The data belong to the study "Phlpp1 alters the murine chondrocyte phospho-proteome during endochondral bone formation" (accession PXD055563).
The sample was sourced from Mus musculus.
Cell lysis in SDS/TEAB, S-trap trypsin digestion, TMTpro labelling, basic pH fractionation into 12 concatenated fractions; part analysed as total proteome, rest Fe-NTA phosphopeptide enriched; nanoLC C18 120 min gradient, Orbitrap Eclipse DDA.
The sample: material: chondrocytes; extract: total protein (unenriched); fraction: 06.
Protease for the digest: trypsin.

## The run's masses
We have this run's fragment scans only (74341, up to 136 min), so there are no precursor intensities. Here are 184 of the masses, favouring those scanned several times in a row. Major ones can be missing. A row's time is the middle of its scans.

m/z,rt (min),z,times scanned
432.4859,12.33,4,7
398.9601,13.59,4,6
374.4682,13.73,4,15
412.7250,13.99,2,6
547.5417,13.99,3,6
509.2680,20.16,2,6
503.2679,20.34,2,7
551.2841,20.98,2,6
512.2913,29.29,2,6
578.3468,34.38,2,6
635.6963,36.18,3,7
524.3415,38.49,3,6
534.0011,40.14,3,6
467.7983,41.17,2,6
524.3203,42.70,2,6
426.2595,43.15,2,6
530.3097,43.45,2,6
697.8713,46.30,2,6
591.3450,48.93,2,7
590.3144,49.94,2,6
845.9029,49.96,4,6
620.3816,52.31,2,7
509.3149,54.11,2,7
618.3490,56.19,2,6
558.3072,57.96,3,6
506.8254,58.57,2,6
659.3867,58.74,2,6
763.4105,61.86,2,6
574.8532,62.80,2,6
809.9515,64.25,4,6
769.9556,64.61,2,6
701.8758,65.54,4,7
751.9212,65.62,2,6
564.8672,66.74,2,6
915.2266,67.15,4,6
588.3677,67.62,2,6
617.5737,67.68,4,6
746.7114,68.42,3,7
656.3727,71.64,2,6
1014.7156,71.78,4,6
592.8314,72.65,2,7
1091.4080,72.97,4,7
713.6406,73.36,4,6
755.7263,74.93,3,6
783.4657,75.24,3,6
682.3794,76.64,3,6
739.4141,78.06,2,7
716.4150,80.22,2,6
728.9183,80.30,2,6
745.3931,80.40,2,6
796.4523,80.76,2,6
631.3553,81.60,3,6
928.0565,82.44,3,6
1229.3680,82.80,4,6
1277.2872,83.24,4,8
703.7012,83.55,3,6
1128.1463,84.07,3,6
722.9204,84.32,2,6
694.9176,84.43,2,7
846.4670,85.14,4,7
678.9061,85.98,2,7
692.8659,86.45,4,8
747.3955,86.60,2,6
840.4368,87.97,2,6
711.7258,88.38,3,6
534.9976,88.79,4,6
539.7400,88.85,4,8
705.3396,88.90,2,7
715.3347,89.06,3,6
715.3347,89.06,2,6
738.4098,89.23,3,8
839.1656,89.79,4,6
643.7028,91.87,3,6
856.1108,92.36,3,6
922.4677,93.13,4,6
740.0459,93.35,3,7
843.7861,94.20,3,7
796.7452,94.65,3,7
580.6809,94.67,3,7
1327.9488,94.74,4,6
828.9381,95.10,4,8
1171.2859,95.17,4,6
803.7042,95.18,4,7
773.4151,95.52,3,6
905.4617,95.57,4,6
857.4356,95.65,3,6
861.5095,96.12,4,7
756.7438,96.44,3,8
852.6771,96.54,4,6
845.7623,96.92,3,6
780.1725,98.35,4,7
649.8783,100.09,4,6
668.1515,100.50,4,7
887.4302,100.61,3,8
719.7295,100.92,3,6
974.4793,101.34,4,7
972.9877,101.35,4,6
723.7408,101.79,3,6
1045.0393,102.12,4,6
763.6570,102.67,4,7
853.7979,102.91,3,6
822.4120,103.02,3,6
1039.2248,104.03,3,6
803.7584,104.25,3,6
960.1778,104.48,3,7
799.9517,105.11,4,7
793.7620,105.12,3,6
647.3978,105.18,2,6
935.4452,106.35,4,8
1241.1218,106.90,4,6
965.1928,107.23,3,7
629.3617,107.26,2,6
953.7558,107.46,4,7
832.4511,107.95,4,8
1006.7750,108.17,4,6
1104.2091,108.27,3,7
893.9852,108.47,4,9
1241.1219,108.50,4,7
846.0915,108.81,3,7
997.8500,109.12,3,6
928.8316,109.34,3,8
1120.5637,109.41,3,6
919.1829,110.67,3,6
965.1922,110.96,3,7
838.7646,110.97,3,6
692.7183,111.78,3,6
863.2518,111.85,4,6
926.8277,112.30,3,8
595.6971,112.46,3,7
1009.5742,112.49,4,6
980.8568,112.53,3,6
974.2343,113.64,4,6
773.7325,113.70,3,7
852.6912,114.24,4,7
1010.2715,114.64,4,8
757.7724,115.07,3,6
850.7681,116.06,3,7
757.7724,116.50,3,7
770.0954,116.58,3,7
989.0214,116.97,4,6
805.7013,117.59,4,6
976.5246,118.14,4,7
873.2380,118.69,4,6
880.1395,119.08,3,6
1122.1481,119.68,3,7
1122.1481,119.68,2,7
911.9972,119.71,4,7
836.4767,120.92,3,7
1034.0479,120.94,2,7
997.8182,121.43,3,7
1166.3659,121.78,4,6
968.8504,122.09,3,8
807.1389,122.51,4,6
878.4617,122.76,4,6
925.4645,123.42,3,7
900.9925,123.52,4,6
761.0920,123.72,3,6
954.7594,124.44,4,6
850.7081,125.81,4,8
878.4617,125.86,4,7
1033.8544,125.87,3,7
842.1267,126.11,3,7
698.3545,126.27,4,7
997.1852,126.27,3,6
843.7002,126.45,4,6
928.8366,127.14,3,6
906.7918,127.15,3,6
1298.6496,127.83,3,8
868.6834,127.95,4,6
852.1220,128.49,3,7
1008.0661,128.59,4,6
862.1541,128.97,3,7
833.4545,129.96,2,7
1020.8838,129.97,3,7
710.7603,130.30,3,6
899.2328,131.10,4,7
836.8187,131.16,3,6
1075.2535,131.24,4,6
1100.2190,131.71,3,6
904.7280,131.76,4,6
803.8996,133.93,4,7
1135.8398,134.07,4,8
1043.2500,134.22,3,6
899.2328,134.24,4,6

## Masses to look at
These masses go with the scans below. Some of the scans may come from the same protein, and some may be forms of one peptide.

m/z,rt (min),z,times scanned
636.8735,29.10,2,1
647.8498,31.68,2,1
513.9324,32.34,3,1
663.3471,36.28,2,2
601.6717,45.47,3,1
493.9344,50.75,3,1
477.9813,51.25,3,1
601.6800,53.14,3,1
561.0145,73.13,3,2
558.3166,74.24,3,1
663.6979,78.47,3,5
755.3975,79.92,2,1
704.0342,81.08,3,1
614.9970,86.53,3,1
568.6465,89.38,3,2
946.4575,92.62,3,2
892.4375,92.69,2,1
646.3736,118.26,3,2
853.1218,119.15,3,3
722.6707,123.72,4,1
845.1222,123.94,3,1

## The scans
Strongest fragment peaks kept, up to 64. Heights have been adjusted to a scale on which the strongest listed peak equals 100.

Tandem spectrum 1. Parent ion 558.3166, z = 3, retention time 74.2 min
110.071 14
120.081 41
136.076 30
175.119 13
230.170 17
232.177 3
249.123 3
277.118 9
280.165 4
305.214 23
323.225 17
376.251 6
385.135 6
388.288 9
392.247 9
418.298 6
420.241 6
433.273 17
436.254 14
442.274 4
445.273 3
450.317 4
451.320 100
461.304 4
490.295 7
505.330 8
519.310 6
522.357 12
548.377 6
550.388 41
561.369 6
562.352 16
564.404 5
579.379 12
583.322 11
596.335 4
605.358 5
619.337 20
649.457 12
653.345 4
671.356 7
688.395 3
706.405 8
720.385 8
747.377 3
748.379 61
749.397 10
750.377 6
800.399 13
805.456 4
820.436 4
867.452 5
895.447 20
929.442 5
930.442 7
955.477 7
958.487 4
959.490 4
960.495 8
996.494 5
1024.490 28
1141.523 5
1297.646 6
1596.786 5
Ions assigned: y1 451.320; y2 550.388; y3 649.457; b1 433.273; b2 490.295; b3 619.337; b4 748.379; b5 895.447; b6 1024.490; y7-H2O++ 583.322; a4 720.385; a5 867.452; a6 996.494; int EF-CO 249.123; int EF 277.118; F immonium 120.081; cleaved tag 305.214
Ranking:
1. (tmtpro)-QGEEFEVVK(tmtpro) (confidence 99%)
From: RNA exonuclease 4 (Rexo4, Q6PAQ4)

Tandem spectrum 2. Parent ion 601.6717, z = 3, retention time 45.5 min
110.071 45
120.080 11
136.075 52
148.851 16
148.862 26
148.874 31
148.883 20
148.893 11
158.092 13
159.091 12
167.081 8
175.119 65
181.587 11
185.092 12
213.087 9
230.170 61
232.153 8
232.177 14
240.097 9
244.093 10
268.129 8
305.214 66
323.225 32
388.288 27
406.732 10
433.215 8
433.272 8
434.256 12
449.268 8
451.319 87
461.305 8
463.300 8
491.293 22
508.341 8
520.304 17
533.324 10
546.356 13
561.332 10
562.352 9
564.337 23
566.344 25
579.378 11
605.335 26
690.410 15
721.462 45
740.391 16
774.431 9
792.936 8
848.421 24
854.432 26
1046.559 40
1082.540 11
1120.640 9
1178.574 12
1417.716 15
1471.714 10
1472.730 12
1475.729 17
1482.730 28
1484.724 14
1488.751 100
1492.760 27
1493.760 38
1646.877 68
Ions assigned: y1 175.119; y3 721.462; y7 1120.640; b2 449.268; b3 520.304; b5 740.391; b6 854.432; b8 1082.540; y1-NH3 158.092; b9-H2O 1178.574; Y immonium 136.075; cleaved tag 305.214
Ranking:
1. (tmtpro)-GSAYGNIDNK(tmtpro)R (confidence 99%)
From: 1-acyl-sn-glycerol-3-phosphate acyltransferase delta (Agpat4, Q8K4X7)

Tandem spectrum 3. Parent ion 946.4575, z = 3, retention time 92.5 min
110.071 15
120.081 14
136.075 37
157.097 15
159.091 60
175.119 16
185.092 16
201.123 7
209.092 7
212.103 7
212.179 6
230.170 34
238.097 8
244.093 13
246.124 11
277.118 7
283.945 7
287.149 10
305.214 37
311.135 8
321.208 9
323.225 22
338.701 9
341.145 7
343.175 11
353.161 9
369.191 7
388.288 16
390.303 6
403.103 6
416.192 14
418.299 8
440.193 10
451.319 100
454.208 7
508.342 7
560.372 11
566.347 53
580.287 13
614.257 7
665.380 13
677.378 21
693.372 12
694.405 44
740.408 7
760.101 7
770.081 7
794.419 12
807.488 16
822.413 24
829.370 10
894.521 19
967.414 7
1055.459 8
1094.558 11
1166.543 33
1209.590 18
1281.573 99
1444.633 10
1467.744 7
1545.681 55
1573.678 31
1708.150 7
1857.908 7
Ions assigned: no assignments
Ranking: no confident match

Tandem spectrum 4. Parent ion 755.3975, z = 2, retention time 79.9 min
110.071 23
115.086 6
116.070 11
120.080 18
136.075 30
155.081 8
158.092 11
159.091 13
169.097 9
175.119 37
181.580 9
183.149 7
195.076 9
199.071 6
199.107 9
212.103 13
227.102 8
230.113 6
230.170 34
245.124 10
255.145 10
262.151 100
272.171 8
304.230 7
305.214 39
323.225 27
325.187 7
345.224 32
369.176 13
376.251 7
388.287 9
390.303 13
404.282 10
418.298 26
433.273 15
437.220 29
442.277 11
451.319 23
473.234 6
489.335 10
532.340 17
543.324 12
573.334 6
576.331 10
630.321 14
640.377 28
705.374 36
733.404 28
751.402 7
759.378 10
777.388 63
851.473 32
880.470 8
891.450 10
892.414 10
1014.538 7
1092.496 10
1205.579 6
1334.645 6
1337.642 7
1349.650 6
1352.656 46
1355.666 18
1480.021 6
Ions assigned: y1 175.119; y2 262.151; y6 630.321; y7 777.388; y8 892.414; y10 1092.496; b1 418.298; b2 489.335; b4 733.404; b5 880.470; y1-NH3 158.092; y2-NH3 245.124; y7-H2O 759.378; a1 390.303; int PGVD 369.176; F immonium 120.080; cleaved tag 305.214
Ranking:
1. (tmtpro)-IAEDFPGVDSR (confidence 99%)
From: Stromelysin-1 (Mmp3, P28862)

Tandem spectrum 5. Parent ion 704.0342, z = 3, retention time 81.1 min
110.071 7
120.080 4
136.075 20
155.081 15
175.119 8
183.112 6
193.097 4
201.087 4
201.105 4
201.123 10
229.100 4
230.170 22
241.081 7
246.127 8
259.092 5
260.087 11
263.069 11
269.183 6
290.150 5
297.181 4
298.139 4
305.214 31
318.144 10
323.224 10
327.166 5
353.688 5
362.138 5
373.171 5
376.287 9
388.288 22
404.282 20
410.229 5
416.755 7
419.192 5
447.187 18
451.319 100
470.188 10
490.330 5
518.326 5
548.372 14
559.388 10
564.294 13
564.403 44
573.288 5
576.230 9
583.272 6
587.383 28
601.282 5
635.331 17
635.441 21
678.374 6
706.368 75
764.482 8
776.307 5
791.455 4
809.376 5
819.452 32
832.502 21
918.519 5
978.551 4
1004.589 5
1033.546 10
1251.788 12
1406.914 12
Ions assigned: y1 451.319; y2 564.403; y3 635.441; y4 764.482; b6 601.282; b3-H2O 298.139; b5-H2O 470.188; b6-H2O 583.272; a2 201.123; a6 573.288; int SDG 260.087; int PGY 318.144; int SDGI 373.171; int PGYE 447.187; int PGYEE 576.230; Y immonium 136.075; cleaved tag 305.214
Ranking:
1. EVSDGIVAPGYEEEALK(tmtpro) (confidence 90%)
From: Bifunctional purine biosynthesis protein ATIC (Atic, Q9CWJ9)

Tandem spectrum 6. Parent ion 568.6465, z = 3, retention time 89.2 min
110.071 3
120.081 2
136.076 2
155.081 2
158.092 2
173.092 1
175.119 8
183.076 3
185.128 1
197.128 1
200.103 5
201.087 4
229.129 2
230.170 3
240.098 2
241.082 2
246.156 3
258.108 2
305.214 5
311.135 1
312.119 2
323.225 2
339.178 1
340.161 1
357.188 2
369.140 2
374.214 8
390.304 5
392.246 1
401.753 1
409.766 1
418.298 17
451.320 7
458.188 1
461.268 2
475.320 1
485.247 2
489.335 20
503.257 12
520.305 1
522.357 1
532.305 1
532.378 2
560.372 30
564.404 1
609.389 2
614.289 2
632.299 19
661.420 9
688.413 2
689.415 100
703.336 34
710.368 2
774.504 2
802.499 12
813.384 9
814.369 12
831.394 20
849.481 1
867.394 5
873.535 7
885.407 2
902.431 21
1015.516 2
Ions assigned: y1 175.119; y2 246.156; y3 374.214; y4 503.257; y5 632.299; y6 703.336; y7 831.394; y8 902.431; y9 1015.516; b1 418.298; b2 489.335; b3 560.372; b4 689.415; b5 802.499; b6 873.535; y1-NH3 158.092; y2-NH3 229.129; y3-NH3 357.188; y4-H2O 485.247; y5-H2O 614.289; y7-H2O 813.384; y7-NH3 814.369; y8-NH3 885.407; a1 390.304; a3 532.378; a4 661.420; a5 774.504; int AE-CO 173.092; int AE-H2O 183.076; int IA 185.128; int AQ 200.103; int AE 201.087; int EQ-H2O 240.098; int EQ 258.108; int QAEE 458.188; cleaved tag 305.214
Ranking:
1. (tmtpro)-IAAEIAQAEEQAR (confidence 99%)
From: SWI/SNF-related matrix-associated actin-dependent regulator of chromatin subfamily E member 1 (Smarce1, O54941)

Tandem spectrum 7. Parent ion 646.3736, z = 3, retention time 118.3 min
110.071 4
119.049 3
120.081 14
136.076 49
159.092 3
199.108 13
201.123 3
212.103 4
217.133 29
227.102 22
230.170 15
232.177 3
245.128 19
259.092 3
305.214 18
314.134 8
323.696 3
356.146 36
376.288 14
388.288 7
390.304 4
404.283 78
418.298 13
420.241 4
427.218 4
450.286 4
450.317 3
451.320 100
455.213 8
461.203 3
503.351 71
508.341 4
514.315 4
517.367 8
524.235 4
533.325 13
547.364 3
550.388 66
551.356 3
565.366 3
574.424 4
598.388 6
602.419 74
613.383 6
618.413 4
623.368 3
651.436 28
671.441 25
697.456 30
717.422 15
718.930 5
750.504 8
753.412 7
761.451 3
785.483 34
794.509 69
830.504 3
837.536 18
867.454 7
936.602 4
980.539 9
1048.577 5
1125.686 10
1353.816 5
Ions assigned: y1 451.320; y2 550.388; y3 697.456; y4 794.509; b1 404.283; b2 503.351; b3 602.419; b4 753.412; b5 867.454; b6 980.539; a1 376.288; a3 574.424; int PF-CO 217.133; int PF 245.128; F immonium 120.081; Y immonium 136.076; cleaved tag 305.214
Ranking:
1. (tmtpro)-VVVC(triox)NLYPFVK(tmtpro) (confidence 90%)
From: Bifunctional purine biosynthesis protein ATIC (Atic, Q9CWJ9)

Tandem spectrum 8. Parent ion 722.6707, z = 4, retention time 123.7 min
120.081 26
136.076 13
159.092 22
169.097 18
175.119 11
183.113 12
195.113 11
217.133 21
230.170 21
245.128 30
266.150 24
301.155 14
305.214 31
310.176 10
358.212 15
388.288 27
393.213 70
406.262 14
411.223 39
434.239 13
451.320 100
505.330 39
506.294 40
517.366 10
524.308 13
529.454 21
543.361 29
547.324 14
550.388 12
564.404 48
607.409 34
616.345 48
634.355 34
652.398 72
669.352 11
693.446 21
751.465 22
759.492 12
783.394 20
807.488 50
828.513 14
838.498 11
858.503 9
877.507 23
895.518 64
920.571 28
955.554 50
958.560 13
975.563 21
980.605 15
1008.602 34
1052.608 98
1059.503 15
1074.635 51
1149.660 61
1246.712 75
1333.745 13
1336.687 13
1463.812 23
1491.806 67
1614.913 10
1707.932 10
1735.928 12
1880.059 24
Ions assigned: y1 175.119; y5 543.361; y8 858.503; y9 955.554; y10 1052.608; y11 1149.660; y12 1246.712; y13 1333.745; y16 1614.913; y19 1880.059; b1 406.262; b2 505.330; b3 652.398; b4 751.465; b5 838.498; b6 895.518; b7 1008.602; b6-H2O 877.507; a7 980.605; int PPA 266.150; int PPAPA 434.239; int PPAPAL 547.324; F immonium 120.081; cleaved tag 305.214
Ranking:
1. (tmtpro)-TVFVSGLPPAPALSPPPPSLDLAALR (confidence 99%)
From: Large ribosomal subunit protein mL65 (Mrps30, Q9D0G0)

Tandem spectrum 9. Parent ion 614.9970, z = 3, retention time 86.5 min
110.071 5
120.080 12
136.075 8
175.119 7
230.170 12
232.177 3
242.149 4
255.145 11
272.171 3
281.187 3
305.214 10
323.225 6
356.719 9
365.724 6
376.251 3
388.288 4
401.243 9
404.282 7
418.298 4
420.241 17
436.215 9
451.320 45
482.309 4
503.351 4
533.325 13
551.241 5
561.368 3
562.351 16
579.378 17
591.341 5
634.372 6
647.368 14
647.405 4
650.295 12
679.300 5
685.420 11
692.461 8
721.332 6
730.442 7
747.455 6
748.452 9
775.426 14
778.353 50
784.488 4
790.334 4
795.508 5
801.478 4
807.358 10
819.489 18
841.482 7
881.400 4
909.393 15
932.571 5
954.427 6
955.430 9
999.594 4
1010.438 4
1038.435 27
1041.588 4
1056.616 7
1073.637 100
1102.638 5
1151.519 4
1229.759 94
Ions assigned: y1 451.320; y2 579.378; y3 692.461; b1 420.241; b3 650.295; b4 721.332; b5 778.353; b6 909.393; b7 1038.435; b8 1151.519; y2-H2O 561.368; y2-NH3 562.351; a6 881.400; a7 1010.438; cleaved tag 305.214
Ranking:
1. (tmtpro)-DDDAGMELLQK(tmtpro) (confidence 99%)
From: Stromelysin-1 (Mmp3, P28862)
Probably co-isolated: (tmtpro)-DLNQLFQQDSSSR, 3+, precursor 614.65. Ions: y1 175.119; y4 436.215; b2 533.325; y5 551.241; b3 647.368; y6 679.300; b4 775.426; y7 807.358; y8 954.427

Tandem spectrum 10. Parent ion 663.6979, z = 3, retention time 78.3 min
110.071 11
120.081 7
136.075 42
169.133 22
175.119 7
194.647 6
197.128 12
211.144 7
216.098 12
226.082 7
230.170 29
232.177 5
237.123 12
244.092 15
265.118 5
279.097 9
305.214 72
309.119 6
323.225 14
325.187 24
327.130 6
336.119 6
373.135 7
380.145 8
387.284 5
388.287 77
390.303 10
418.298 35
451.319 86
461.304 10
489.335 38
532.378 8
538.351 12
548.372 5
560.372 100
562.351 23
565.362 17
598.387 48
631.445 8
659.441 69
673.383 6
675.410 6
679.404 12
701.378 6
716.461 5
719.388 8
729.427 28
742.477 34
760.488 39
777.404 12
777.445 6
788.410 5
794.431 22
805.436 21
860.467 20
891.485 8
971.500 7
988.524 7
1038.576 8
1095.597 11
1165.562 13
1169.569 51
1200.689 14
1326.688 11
Ions assigned: y1 451.319; y2 598.387; y3 729.427; y4 860.467; y5 988.524; b2 244.092; b3 373.135; b4 805.436; y5-NH3 971.500; b2-H2O 226.082; b4-NH3 788.410; a2 216.098; a4 777.445; int PVQ 325.187; F immonium 120.081; cleaved tag 305.214
Ranking:
1. NEEK(tmtpro)PVQMMFK(tmtpro) (confidence 99%)
From: Serpin B6 (Serpinb6, Q60854)

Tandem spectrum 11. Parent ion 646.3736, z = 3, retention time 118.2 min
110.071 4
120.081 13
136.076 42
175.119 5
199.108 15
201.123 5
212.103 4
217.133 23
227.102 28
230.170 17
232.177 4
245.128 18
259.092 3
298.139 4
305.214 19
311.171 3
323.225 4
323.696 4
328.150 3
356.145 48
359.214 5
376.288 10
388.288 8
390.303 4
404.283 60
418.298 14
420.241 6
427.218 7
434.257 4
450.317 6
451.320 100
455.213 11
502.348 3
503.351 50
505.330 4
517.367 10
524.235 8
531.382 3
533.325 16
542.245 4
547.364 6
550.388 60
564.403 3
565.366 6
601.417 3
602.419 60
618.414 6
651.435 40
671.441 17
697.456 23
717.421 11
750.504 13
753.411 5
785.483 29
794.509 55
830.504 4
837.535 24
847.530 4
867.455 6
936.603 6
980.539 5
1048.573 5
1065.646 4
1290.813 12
The same precursor as scan 7 and at about the same time. Recurring here: that scan's b3, b4, b5, b6, y1, y2, y3 and y4.
Ions assigned: y1 451.320; y2 550.388; y3 697.456; y4 794.509; b1 404.283; b2 503.351; b3 602.419; b4 753.411; b5 867.455; b6 980.539; a1 376.288; int PF-CO 217.133; int PF 245.128; F immonium 120.081; Y immonium 136.076; cleaved tag 305.214
Ranking:
1. (tmtpro)-VVVC(triox)NLYPFVK(tmtpro) (confidence 90%)
From: Bifunctional purine biosynthesis protein ATIC (Atic, Q9CWJ9)

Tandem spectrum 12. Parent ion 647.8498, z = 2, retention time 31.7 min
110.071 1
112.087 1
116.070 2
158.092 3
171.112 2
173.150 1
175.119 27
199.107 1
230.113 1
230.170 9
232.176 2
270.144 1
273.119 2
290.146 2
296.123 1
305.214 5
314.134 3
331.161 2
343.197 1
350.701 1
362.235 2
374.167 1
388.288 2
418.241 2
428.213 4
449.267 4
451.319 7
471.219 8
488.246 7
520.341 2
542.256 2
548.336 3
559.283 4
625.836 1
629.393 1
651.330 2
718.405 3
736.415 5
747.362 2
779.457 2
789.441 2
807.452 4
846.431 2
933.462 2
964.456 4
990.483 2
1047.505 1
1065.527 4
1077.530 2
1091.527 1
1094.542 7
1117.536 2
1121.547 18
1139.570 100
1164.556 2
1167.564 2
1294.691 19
Ions assigned: y1 175.119; y2 290.146; y4 488.246; y5 559.283; y7 747.362; y8 846.431; y9 933.462; b1 362.235; b2 449.267; b3 548.336; b5 736.415; b6 807.452; y1-NH3 158.092; y2-NH3 273.119; y3-NH3 374.167; y4-NH3 471.219; y5-NH3 542.256; b5-H2O 718.405; b6-H2O 789.441; a3 520.341; a6 779.457; p 1294.691; int APT 270.144; int PTD-H2O 296.123; int PTD 314.134; R-NH3 immonium 112.087; cleaved tag 305.214
Ranking:
1. (tmtpro)-GSVTSAPTDR (confidence 99%)
From: RNA exonuclease 4 (Rexo4, Q6PAQ4)

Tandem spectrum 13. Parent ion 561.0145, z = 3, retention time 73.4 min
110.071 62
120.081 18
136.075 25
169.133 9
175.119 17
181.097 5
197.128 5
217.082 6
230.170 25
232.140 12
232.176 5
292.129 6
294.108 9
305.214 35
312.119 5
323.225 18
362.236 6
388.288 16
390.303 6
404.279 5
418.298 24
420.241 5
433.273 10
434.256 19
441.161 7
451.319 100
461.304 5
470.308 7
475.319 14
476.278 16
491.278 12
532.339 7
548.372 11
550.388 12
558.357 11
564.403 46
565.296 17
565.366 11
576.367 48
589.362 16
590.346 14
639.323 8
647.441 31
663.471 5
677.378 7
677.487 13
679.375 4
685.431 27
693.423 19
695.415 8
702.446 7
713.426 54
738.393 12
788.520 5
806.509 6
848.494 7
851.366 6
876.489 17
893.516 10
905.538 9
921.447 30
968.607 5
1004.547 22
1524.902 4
Ions assigned: y1 451.319; y2 564.403; y3 677.487; y5 968.607; b1 418.298; b2 475.319; b3 576.367; b4 713.426; b5 876.489; b6 1004.547; y4-NH3 788.520; b3-H2O 558.357; b4-H2O 695.415; a1 390.303; a3 548.372; a4 685.431; a5 848.494; int YQ 292.129; H immonium 110.071; Y immonium 136.075; cleaved tag 305.214
Ranking:
1. (tmtpro)-LGTHYQIIK(tmtpro) (confidence 99%)
From: Protein O-glucosyltransferase 1 (Poglut1, Q8BYB9)

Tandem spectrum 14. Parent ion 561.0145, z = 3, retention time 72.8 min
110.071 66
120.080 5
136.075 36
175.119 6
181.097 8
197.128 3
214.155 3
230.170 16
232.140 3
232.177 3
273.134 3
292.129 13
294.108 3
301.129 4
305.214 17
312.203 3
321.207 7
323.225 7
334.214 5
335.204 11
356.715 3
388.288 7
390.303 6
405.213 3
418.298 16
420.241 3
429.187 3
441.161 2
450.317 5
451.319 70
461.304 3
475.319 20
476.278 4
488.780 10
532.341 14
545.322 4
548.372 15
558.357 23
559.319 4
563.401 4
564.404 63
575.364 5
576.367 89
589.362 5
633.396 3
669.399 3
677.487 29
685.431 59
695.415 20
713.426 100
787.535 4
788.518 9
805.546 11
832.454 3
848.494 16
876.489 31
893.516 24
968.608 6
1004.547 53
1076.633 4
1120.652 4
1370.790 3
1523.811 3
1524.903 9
Same precursor as scan 13. The peaks in common include that scan's b3, b4, b5, b6, y1, y2, y3 and y5.
Ions assigned: y1 451.319; y2 564.404; y3 677.487; y4 805.546; y5 968.608; b1 418.298; b2 475.319; b3 576.367; b4 713.426; b5 876.489; b6 1004.547; b7++ 559.319; y4-H2O 787.535; y4-NH3 788.518; b3-H2O 558.357; b4-H2O 695.415; a1 390.303; a3 548.372; a4 685.431; a5 848.494; int HY-CO 273.134; int YQ 292.129; int HY 301.129; int YQI 405.213; int HYQ 429.187; H immonium 110.071; Y immonium 136.075; cleaved tag 305.214
Ranking:
1. (tmtpro)-LGTHYQIIK(tmtpro) (confidence 99%)
From: Protein O-glucosyltransferase 1 (Poglut1, Q8BYB9)

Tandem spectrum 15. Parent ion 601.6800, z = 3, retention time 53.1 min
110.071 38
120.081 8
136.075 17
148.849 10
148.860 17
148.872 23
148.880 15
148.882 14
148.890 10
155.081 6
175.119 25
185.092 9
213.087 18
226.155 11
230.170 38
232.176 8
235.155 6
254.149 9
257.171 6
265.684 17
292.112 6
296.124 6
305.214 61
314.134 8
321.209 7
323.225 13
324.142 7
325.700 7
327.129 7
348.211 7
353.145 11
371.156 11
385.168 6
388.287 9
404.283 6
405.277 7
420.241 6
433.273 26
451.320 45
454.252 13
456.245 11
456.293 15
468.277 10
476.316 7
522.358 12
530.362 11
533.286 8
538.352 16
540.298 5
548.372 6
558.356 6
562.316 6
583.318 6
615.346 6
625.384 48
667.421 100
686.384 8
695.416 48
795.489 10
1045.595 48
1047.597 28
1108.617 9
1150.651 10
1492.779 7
Ions assigned: y1 451.320; y2 538.352; y3 625.384; y5 795.489; b7++ 533.286; F immonium 120.081; cleaved tag 305.214
Ranking:
1. (tmtpro)-ESSPFRGLSSK(tmtpro) (confidence 80%)
From: Cyclic GMP-AMP synthase (Cgas, Q8BNZ9), if the peptide is right

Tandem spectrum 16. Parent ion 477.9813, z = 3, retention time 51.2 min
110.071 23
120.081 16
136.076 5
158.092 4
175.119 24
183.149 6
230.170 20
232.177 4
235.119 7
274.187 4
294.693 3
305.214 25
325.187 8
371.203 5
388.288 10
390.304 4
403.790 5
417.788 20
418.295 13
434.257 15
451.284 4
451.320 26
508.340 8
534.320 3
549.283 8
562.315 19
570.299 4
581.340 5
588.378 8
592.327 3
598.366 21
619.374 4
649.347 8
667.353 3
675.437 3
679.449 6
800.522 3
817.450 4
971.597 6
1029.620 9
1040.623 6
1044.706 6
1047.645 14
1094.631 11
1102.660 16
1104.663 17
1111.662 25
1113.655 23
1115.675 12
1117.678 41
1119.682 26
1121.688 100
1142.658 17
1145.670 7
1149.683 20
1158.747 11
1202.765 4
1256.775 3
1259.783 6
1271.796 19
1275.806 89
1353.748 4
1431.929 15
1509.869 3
Ions assigned: y1 175.119; y2 274.187; y5 598.366; b2++ 417.788; b4 1044.706; b5 1158.747; y1-NH3 158.092; y3-NH3 371.203; y5-NH3 581.340; p 1431.929; cleaved tag 305.214
Ranking:
1. (tmtpro)-PK(tmtpro)PINVR (confidence 60%)
From: Radixin (Rdx, P26043) (or a close relative), if the peptide is right

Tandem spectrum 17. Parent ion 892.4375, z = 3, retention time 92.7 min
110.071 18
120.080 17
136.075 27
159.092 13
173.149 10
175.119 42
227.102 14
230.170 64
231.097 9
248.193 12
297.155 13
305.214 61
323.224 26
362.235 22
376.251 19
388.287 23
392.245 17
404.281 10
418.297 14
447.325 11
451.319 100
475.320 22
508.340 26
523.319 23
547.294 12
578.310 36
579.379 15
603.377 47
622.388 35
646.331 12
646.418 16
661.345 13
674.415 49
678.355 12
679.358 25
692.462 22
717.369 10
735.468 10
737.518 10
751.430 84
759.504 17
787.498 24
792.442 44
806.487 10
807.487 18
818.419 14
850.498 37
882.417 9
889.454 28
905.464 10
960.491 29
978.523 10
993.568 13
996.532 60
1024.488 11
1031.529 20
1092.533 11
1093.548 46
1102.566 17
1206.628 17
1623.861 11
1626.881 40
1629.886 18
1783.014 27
Ions assigned: y1 175.119; y8 882.417; y10 1024.488; b1 376.251; b2 523.319; b3 622.388; b4 751.430; b5 850.498; y6-CH4SO 646.331; y7-CH4SO 717.369; y8-CH4SO 818.419; y9-CH4SO 889.454; y10-CH4SO 960.491; y11-CH4SO 1031.529; y12-CH4SO 1102.566; F immonium 120.080; cleaved tag 305.214
Ranking:
1. (tmtpro)-AFVEVNEEGTEAAAATAGM(ox)MTVR (confidence 50%)
2. (tmtpro)-AFVEVNEEGTEAAAATAGMM(ox)TVR (confidence 40%)
From: Serpin B6 (Serpinb6, Q60854)
Probably co-isolated: (tmtpro)-SADTLWDIQK(tmtpro), 2+, precursor 893.01. Ions: y1 451.319; b3 578.310; y2 579.379; b4 679.358; y3 692.462; b5 792.442; y4 807.487; b6 978.523; y5 993.568; b7 1093.548; b8 1206.628

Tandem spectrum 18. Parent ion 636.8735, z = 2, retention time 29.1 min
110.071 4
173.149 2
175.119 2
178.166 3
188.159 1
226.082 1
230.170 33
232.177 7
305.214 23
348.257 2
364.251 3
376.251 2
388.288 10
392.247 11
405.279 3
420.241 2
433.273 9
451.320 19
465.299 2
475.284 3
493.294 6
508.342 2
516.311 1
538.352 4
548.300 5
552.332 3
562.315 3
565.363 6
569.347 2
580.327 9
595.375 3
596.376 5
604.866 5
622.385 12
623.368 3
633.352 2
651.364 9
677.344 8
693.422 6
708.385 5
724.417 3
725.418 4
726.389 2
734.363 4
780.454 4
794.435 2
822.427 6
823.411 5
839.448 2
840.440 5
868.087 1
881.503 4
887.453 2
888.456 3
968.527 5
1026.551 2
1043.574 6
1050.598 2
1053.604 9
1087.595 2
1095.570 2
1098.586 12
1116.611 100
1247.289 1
Ions assigned: y1 451.320; y2 565.363; y3 622.385; y4 693.422; y5 780.454; y6 881.503; b1 392.247; b2 493.294; b3 580.327; b4 651.364; b5 708.385; b6 822.427; b2-H2O 475.284; b3-H2O 562.315; b4-H2O 633.352; a1 364.251; a2 465.299; a3 552.332; a4 623.368; a6 794.435; cleaved tag 305.214
Ranking:
1. (tmtpro)-STSAGNK(tmtpro) (confidence 99%)
From: Cytospin-A (Specc1l, Q2KN98)

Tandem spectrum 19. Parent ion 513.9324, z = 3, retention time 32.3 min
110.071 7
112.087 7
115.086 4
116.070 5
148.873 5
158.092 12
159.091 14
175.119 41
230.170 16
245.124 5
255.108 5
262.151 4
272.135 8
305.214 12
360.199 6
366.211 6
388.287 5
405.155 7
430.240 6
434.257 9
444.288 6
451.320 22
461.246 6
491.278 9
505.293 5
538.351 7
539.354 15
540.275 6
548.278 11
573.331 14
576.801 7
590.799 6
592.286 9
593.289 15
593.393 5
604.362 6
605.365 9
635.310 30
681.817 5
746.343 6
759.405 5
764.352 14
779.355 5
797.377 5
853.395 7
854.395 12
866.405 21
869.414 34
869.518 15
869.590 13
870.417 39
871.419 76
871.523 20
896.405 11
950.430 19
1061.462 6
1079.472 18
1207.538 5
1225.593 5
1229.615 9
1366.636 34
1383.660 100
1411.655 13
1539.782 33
Ions assigned: y1 175.119; y3 360.199; y4 461.246; y5 548.278; y6 635.310; y7 764.352; y8 950.430; y9 1079.472; b6++ 540.275; b7++ 590.799; y1-NH3 158.092; y2-NH3 272.135; y7-H2O 746.343; y9-H2O 1061.462; b2-NH3 573.331; b3-NH3 759.405; p 1539.782; R-NH3 immonium 112.087; W immonium 159.091; cleaved tag 305.214
Ranking:
1. (tmtpro)-REWESSTANR (confidence 99%)
From: RNA exonuclease 4 (Rexo4, Q6PAQ4)

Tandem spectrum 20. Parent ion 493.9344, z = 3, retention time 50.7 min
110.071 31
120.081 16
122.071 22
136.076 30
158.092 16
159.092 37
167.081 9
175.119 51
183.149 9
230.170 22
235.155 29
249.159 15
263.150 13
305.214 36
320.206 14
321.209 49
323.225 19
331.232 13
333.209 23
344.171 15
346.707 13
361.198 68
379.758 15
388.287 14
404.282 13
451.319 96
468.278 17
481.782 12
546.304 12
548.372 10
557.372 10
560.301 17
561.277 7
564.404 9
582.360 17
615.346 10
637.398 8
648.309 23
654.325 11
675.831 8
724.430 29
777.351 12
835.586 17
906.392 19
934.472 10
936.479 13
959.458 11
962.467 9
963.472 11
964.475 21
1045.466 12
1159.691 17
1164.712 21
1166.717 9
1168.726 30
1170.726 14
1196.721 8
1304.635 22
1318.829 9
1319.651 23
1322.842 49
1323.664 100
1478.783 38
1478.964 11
Ions assigned: y1 175.119; y2 361.198; y4 561.277; y5 648.309; y6 777.351; y7 906.392; b7++ 560.301; y1-NH3 158.092; y2-NH3 344.171; y8-NH3 1045.466; b2-NH3 557.372; W immonium 159.092; cleaved tag 305.214
Ranking:
1. (tmtpro)-LREESAEWR (confidence 99%)
From: Cytospin-A (Specc1l, Q2KN98)

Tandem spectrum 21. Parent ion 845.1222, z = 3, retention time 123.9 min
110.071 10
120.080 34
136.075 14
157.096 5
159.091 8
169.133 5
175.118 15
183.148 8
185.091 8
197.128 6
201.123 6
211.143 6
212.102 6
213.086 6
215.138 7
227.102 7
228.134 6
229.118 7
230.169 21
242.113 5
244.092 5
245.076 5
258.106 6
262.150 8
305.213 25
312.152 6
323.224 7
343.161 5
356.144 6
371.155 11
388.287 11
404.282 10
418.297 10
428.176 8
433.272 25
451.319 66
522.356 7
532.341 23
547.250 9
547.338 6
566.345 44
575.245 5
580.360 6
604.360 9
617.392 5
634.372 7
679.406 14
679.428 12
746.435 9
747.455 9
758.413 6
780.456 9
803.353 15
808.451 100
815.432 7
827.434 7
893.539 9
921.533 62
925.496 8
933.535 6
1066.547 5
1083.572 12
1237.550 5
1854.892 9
Ions assigned: y1 451.319; y2 566.345; y3 679.428; y5 925.496; b1 433.272; b2 532.341; b3 679.406; b4 808.451; b5 921.533; a4 780.456; a5 893.539; int PS-CO 157.096; int IP-CO 183.148; int PS 185.091; int LD-CO 201.123; int IP 211.143; int LD 229.118; int PSG 242.113; int GEG 244.092; int PSGE 371.155; int PSGEG 428.176; int PSGEGF 575.245; F immonium 120.080; cleaved tag 305.213
Ranking:
1. (tmtpro)-QVFEIPSGEGFLDMIDK(tmtpro) (confidence 99%)
From: Phosducin-like protein (Pdcl, Q9DBX2)

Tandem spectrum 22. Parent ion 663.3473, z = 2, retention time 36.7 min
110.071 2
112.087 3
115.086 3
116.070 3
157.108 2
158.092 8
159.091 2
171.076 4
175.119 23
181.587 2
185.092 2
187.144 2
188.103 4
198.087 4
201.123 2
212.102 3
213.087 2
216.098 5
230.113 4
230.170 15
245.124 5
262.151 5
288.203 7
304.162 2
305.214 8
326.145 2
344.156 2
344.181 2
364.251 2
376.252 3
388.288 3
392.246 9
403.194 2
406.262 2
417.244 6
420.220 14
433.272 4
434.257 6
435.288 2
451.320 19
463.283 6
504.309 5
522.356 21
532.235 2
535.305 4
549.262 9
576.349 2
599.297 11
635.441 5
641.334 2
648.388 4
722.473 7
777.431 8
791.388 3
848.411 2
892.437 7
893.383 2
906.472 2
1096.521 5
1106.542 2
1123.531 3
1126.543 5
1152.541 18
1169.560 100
Ions assigned: y1 175.119; y2 262.151; y4 420.220; y5 549.262; y7 791.388; y8 892.437; b1 434.257; b2 535.305; b3 648.388; b4 777.431; b5 906.472; y1-H2O 157.108; y1-NH3 158.092; y2-NH3 245.124; y4-NH3 403.194; y5-NH3 532.235; a1 406.262; int TLE 344.181; R-NH3 immonium 112.087; cleaved tag 305.214
Ranking:
1. (tmtpro)-ETLEEGTSR (confidence 99%)
From: DNA excision repair protein ERCC-5 (Ercc5, P35689)

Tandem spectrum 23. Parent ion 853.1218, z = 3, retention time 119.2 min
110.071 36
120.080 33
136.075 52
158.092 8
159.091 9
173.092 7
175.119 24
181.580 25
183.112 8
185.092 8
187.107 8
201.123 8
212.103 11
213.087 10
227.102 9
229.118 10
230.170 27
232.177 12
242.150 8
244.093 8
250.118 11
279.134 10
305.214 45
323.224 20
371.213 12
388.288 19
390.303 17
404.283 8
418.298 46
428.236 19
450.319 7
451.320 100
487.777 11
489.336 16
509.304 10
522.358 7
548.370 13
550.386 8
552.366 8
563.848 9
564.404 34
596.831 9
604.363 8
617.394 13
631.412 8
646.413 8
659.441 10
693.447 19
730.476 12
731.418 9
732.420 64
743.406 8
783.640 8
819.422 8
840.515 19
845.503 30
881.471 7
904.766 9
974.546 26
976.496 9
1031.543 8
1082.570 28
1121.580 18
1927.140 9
Ions assigned: y1 451.320; y2 564.404; y3 693.447; y4 840.515; b1 418.298; b2 489.336; b3 617.394; b4 732.420; b5 845.503; b6 974.546; b7 1121.580; a1 390.303; int DL-CO 201.123; int DL 229.118; int QD 244.093; F immonium 120.080; Y immonium 136.075; cleaved tag 305.214
Ranking:
1. (tmtpro)-IAQDLEM(ox)YGVNYFEIK(tmtpro) (confidence 99%)
From: Radixin (Rdx, P26043)

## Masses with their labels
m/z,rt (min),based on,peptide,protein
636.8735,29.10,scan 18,(tmtpro)-STSAGNK(tmtpro),Specc1l
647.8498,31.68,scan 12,(tmtpro)-GSVTSAPTDR,Rexo4
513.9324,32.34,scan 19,(tmtpro)-REWESSTANR,Rexo4
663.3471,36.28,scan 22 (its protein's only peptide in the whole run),(tmtpro)-ETLEEGTSR,Ercc5 (rests on one peptide)
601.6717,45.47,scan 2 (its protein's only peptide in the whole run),(tmtpro)-GSAYGNIDNK(tmtpro)R,Agpat4 (rests on one peptide)
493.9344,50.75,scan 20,(tmtpro)-LREESAEWR,Specc1l
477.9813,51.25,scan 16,(tmtpro)-PK(tmtpro)PINVR (uncertain),"Rdx (or a close relative), if the peptide is right"
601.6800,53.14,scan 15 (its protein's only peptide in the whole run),(tmtpro)-ESSPFRGLSSK(tmtpro) (uncertain),"Cgas, if the peptide is right (rests on one peptide)"
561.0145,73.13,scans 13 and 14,(tmtpro)-LGTHYQIIK(tmtpro),Poglut1
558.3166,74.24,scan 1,(tmtpro)-QGEEFEVVK(tmtpro),Rexo4
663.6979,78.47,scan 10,NEEK(tmtpro)PVQMMFK(tmtpro),Serpinb6
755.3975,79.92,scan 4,(tmtpro)-IAEDFPGVDSR,Mmp3
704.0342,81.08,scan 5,EVSDGIVAPGYEEEALK(tmtpro),Atic
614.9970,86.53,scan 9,(tmtpro)-DDDAGMELLQK(tmtpro),Mmp3
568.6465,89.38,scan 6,(tmtpro)-IAAEIAQAEEQAR,Smarce1
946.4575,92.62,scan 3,unknown,-
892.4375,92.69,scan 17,(tmtpro)-AFVEVNEEGTEAAAATAGM(ox)MTVR (site uncertain),Serpinb6
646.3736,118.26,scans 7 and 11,(tmtpro)-VVVC(triox)NLYPFVK(tmtpro),Atic
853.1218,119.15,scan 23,(tmtpro)-IAQDLEM(ox)YGVNYFEIK(tmtpro),Rdx
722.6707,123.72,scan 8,(tmtpro)-TVFVSGLPPAPALSPPPPSLDLAALR,Mrps30
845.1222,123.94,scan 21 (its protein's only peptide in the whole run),(tmtpro)-QVFEIPSGEGFLDMIDK(tmtpro),Pdcl (rests on one peptide)

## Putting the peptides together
- Scans 1, 12 and 19: 3 peptides of RNA exonuclease 4 (Rexo4, Q6PAQ4). These scans cover residues 141-150, 313-321 and 409-418 of its 432 residues.
- Scans 4 and 9: 2 peptides of Stromelysin-1 (Mmp3, P28862). These scans cover residues 26-36 and 426-436 of its 477 residues.
- Scans 5, 7 and 11: 2 peptides of Bifunctional purine biosynthesis protein ATIC (Atic, Q9CWJ9). These scans cover residues 98-108 and 336-352 of its 592 residues.
- Scans 10 and 17: 2 peptides of Serpin B6 (Serpinb6, Q60854). These scans cover residues 194-204 and 321-343 of its 378 residues.
- Scans 18 and 20: 2 peptides of Cytospin-A (Specc1l, Q2KN98). These scans cover residues 111-117 and 740-748 of its 1118 residues.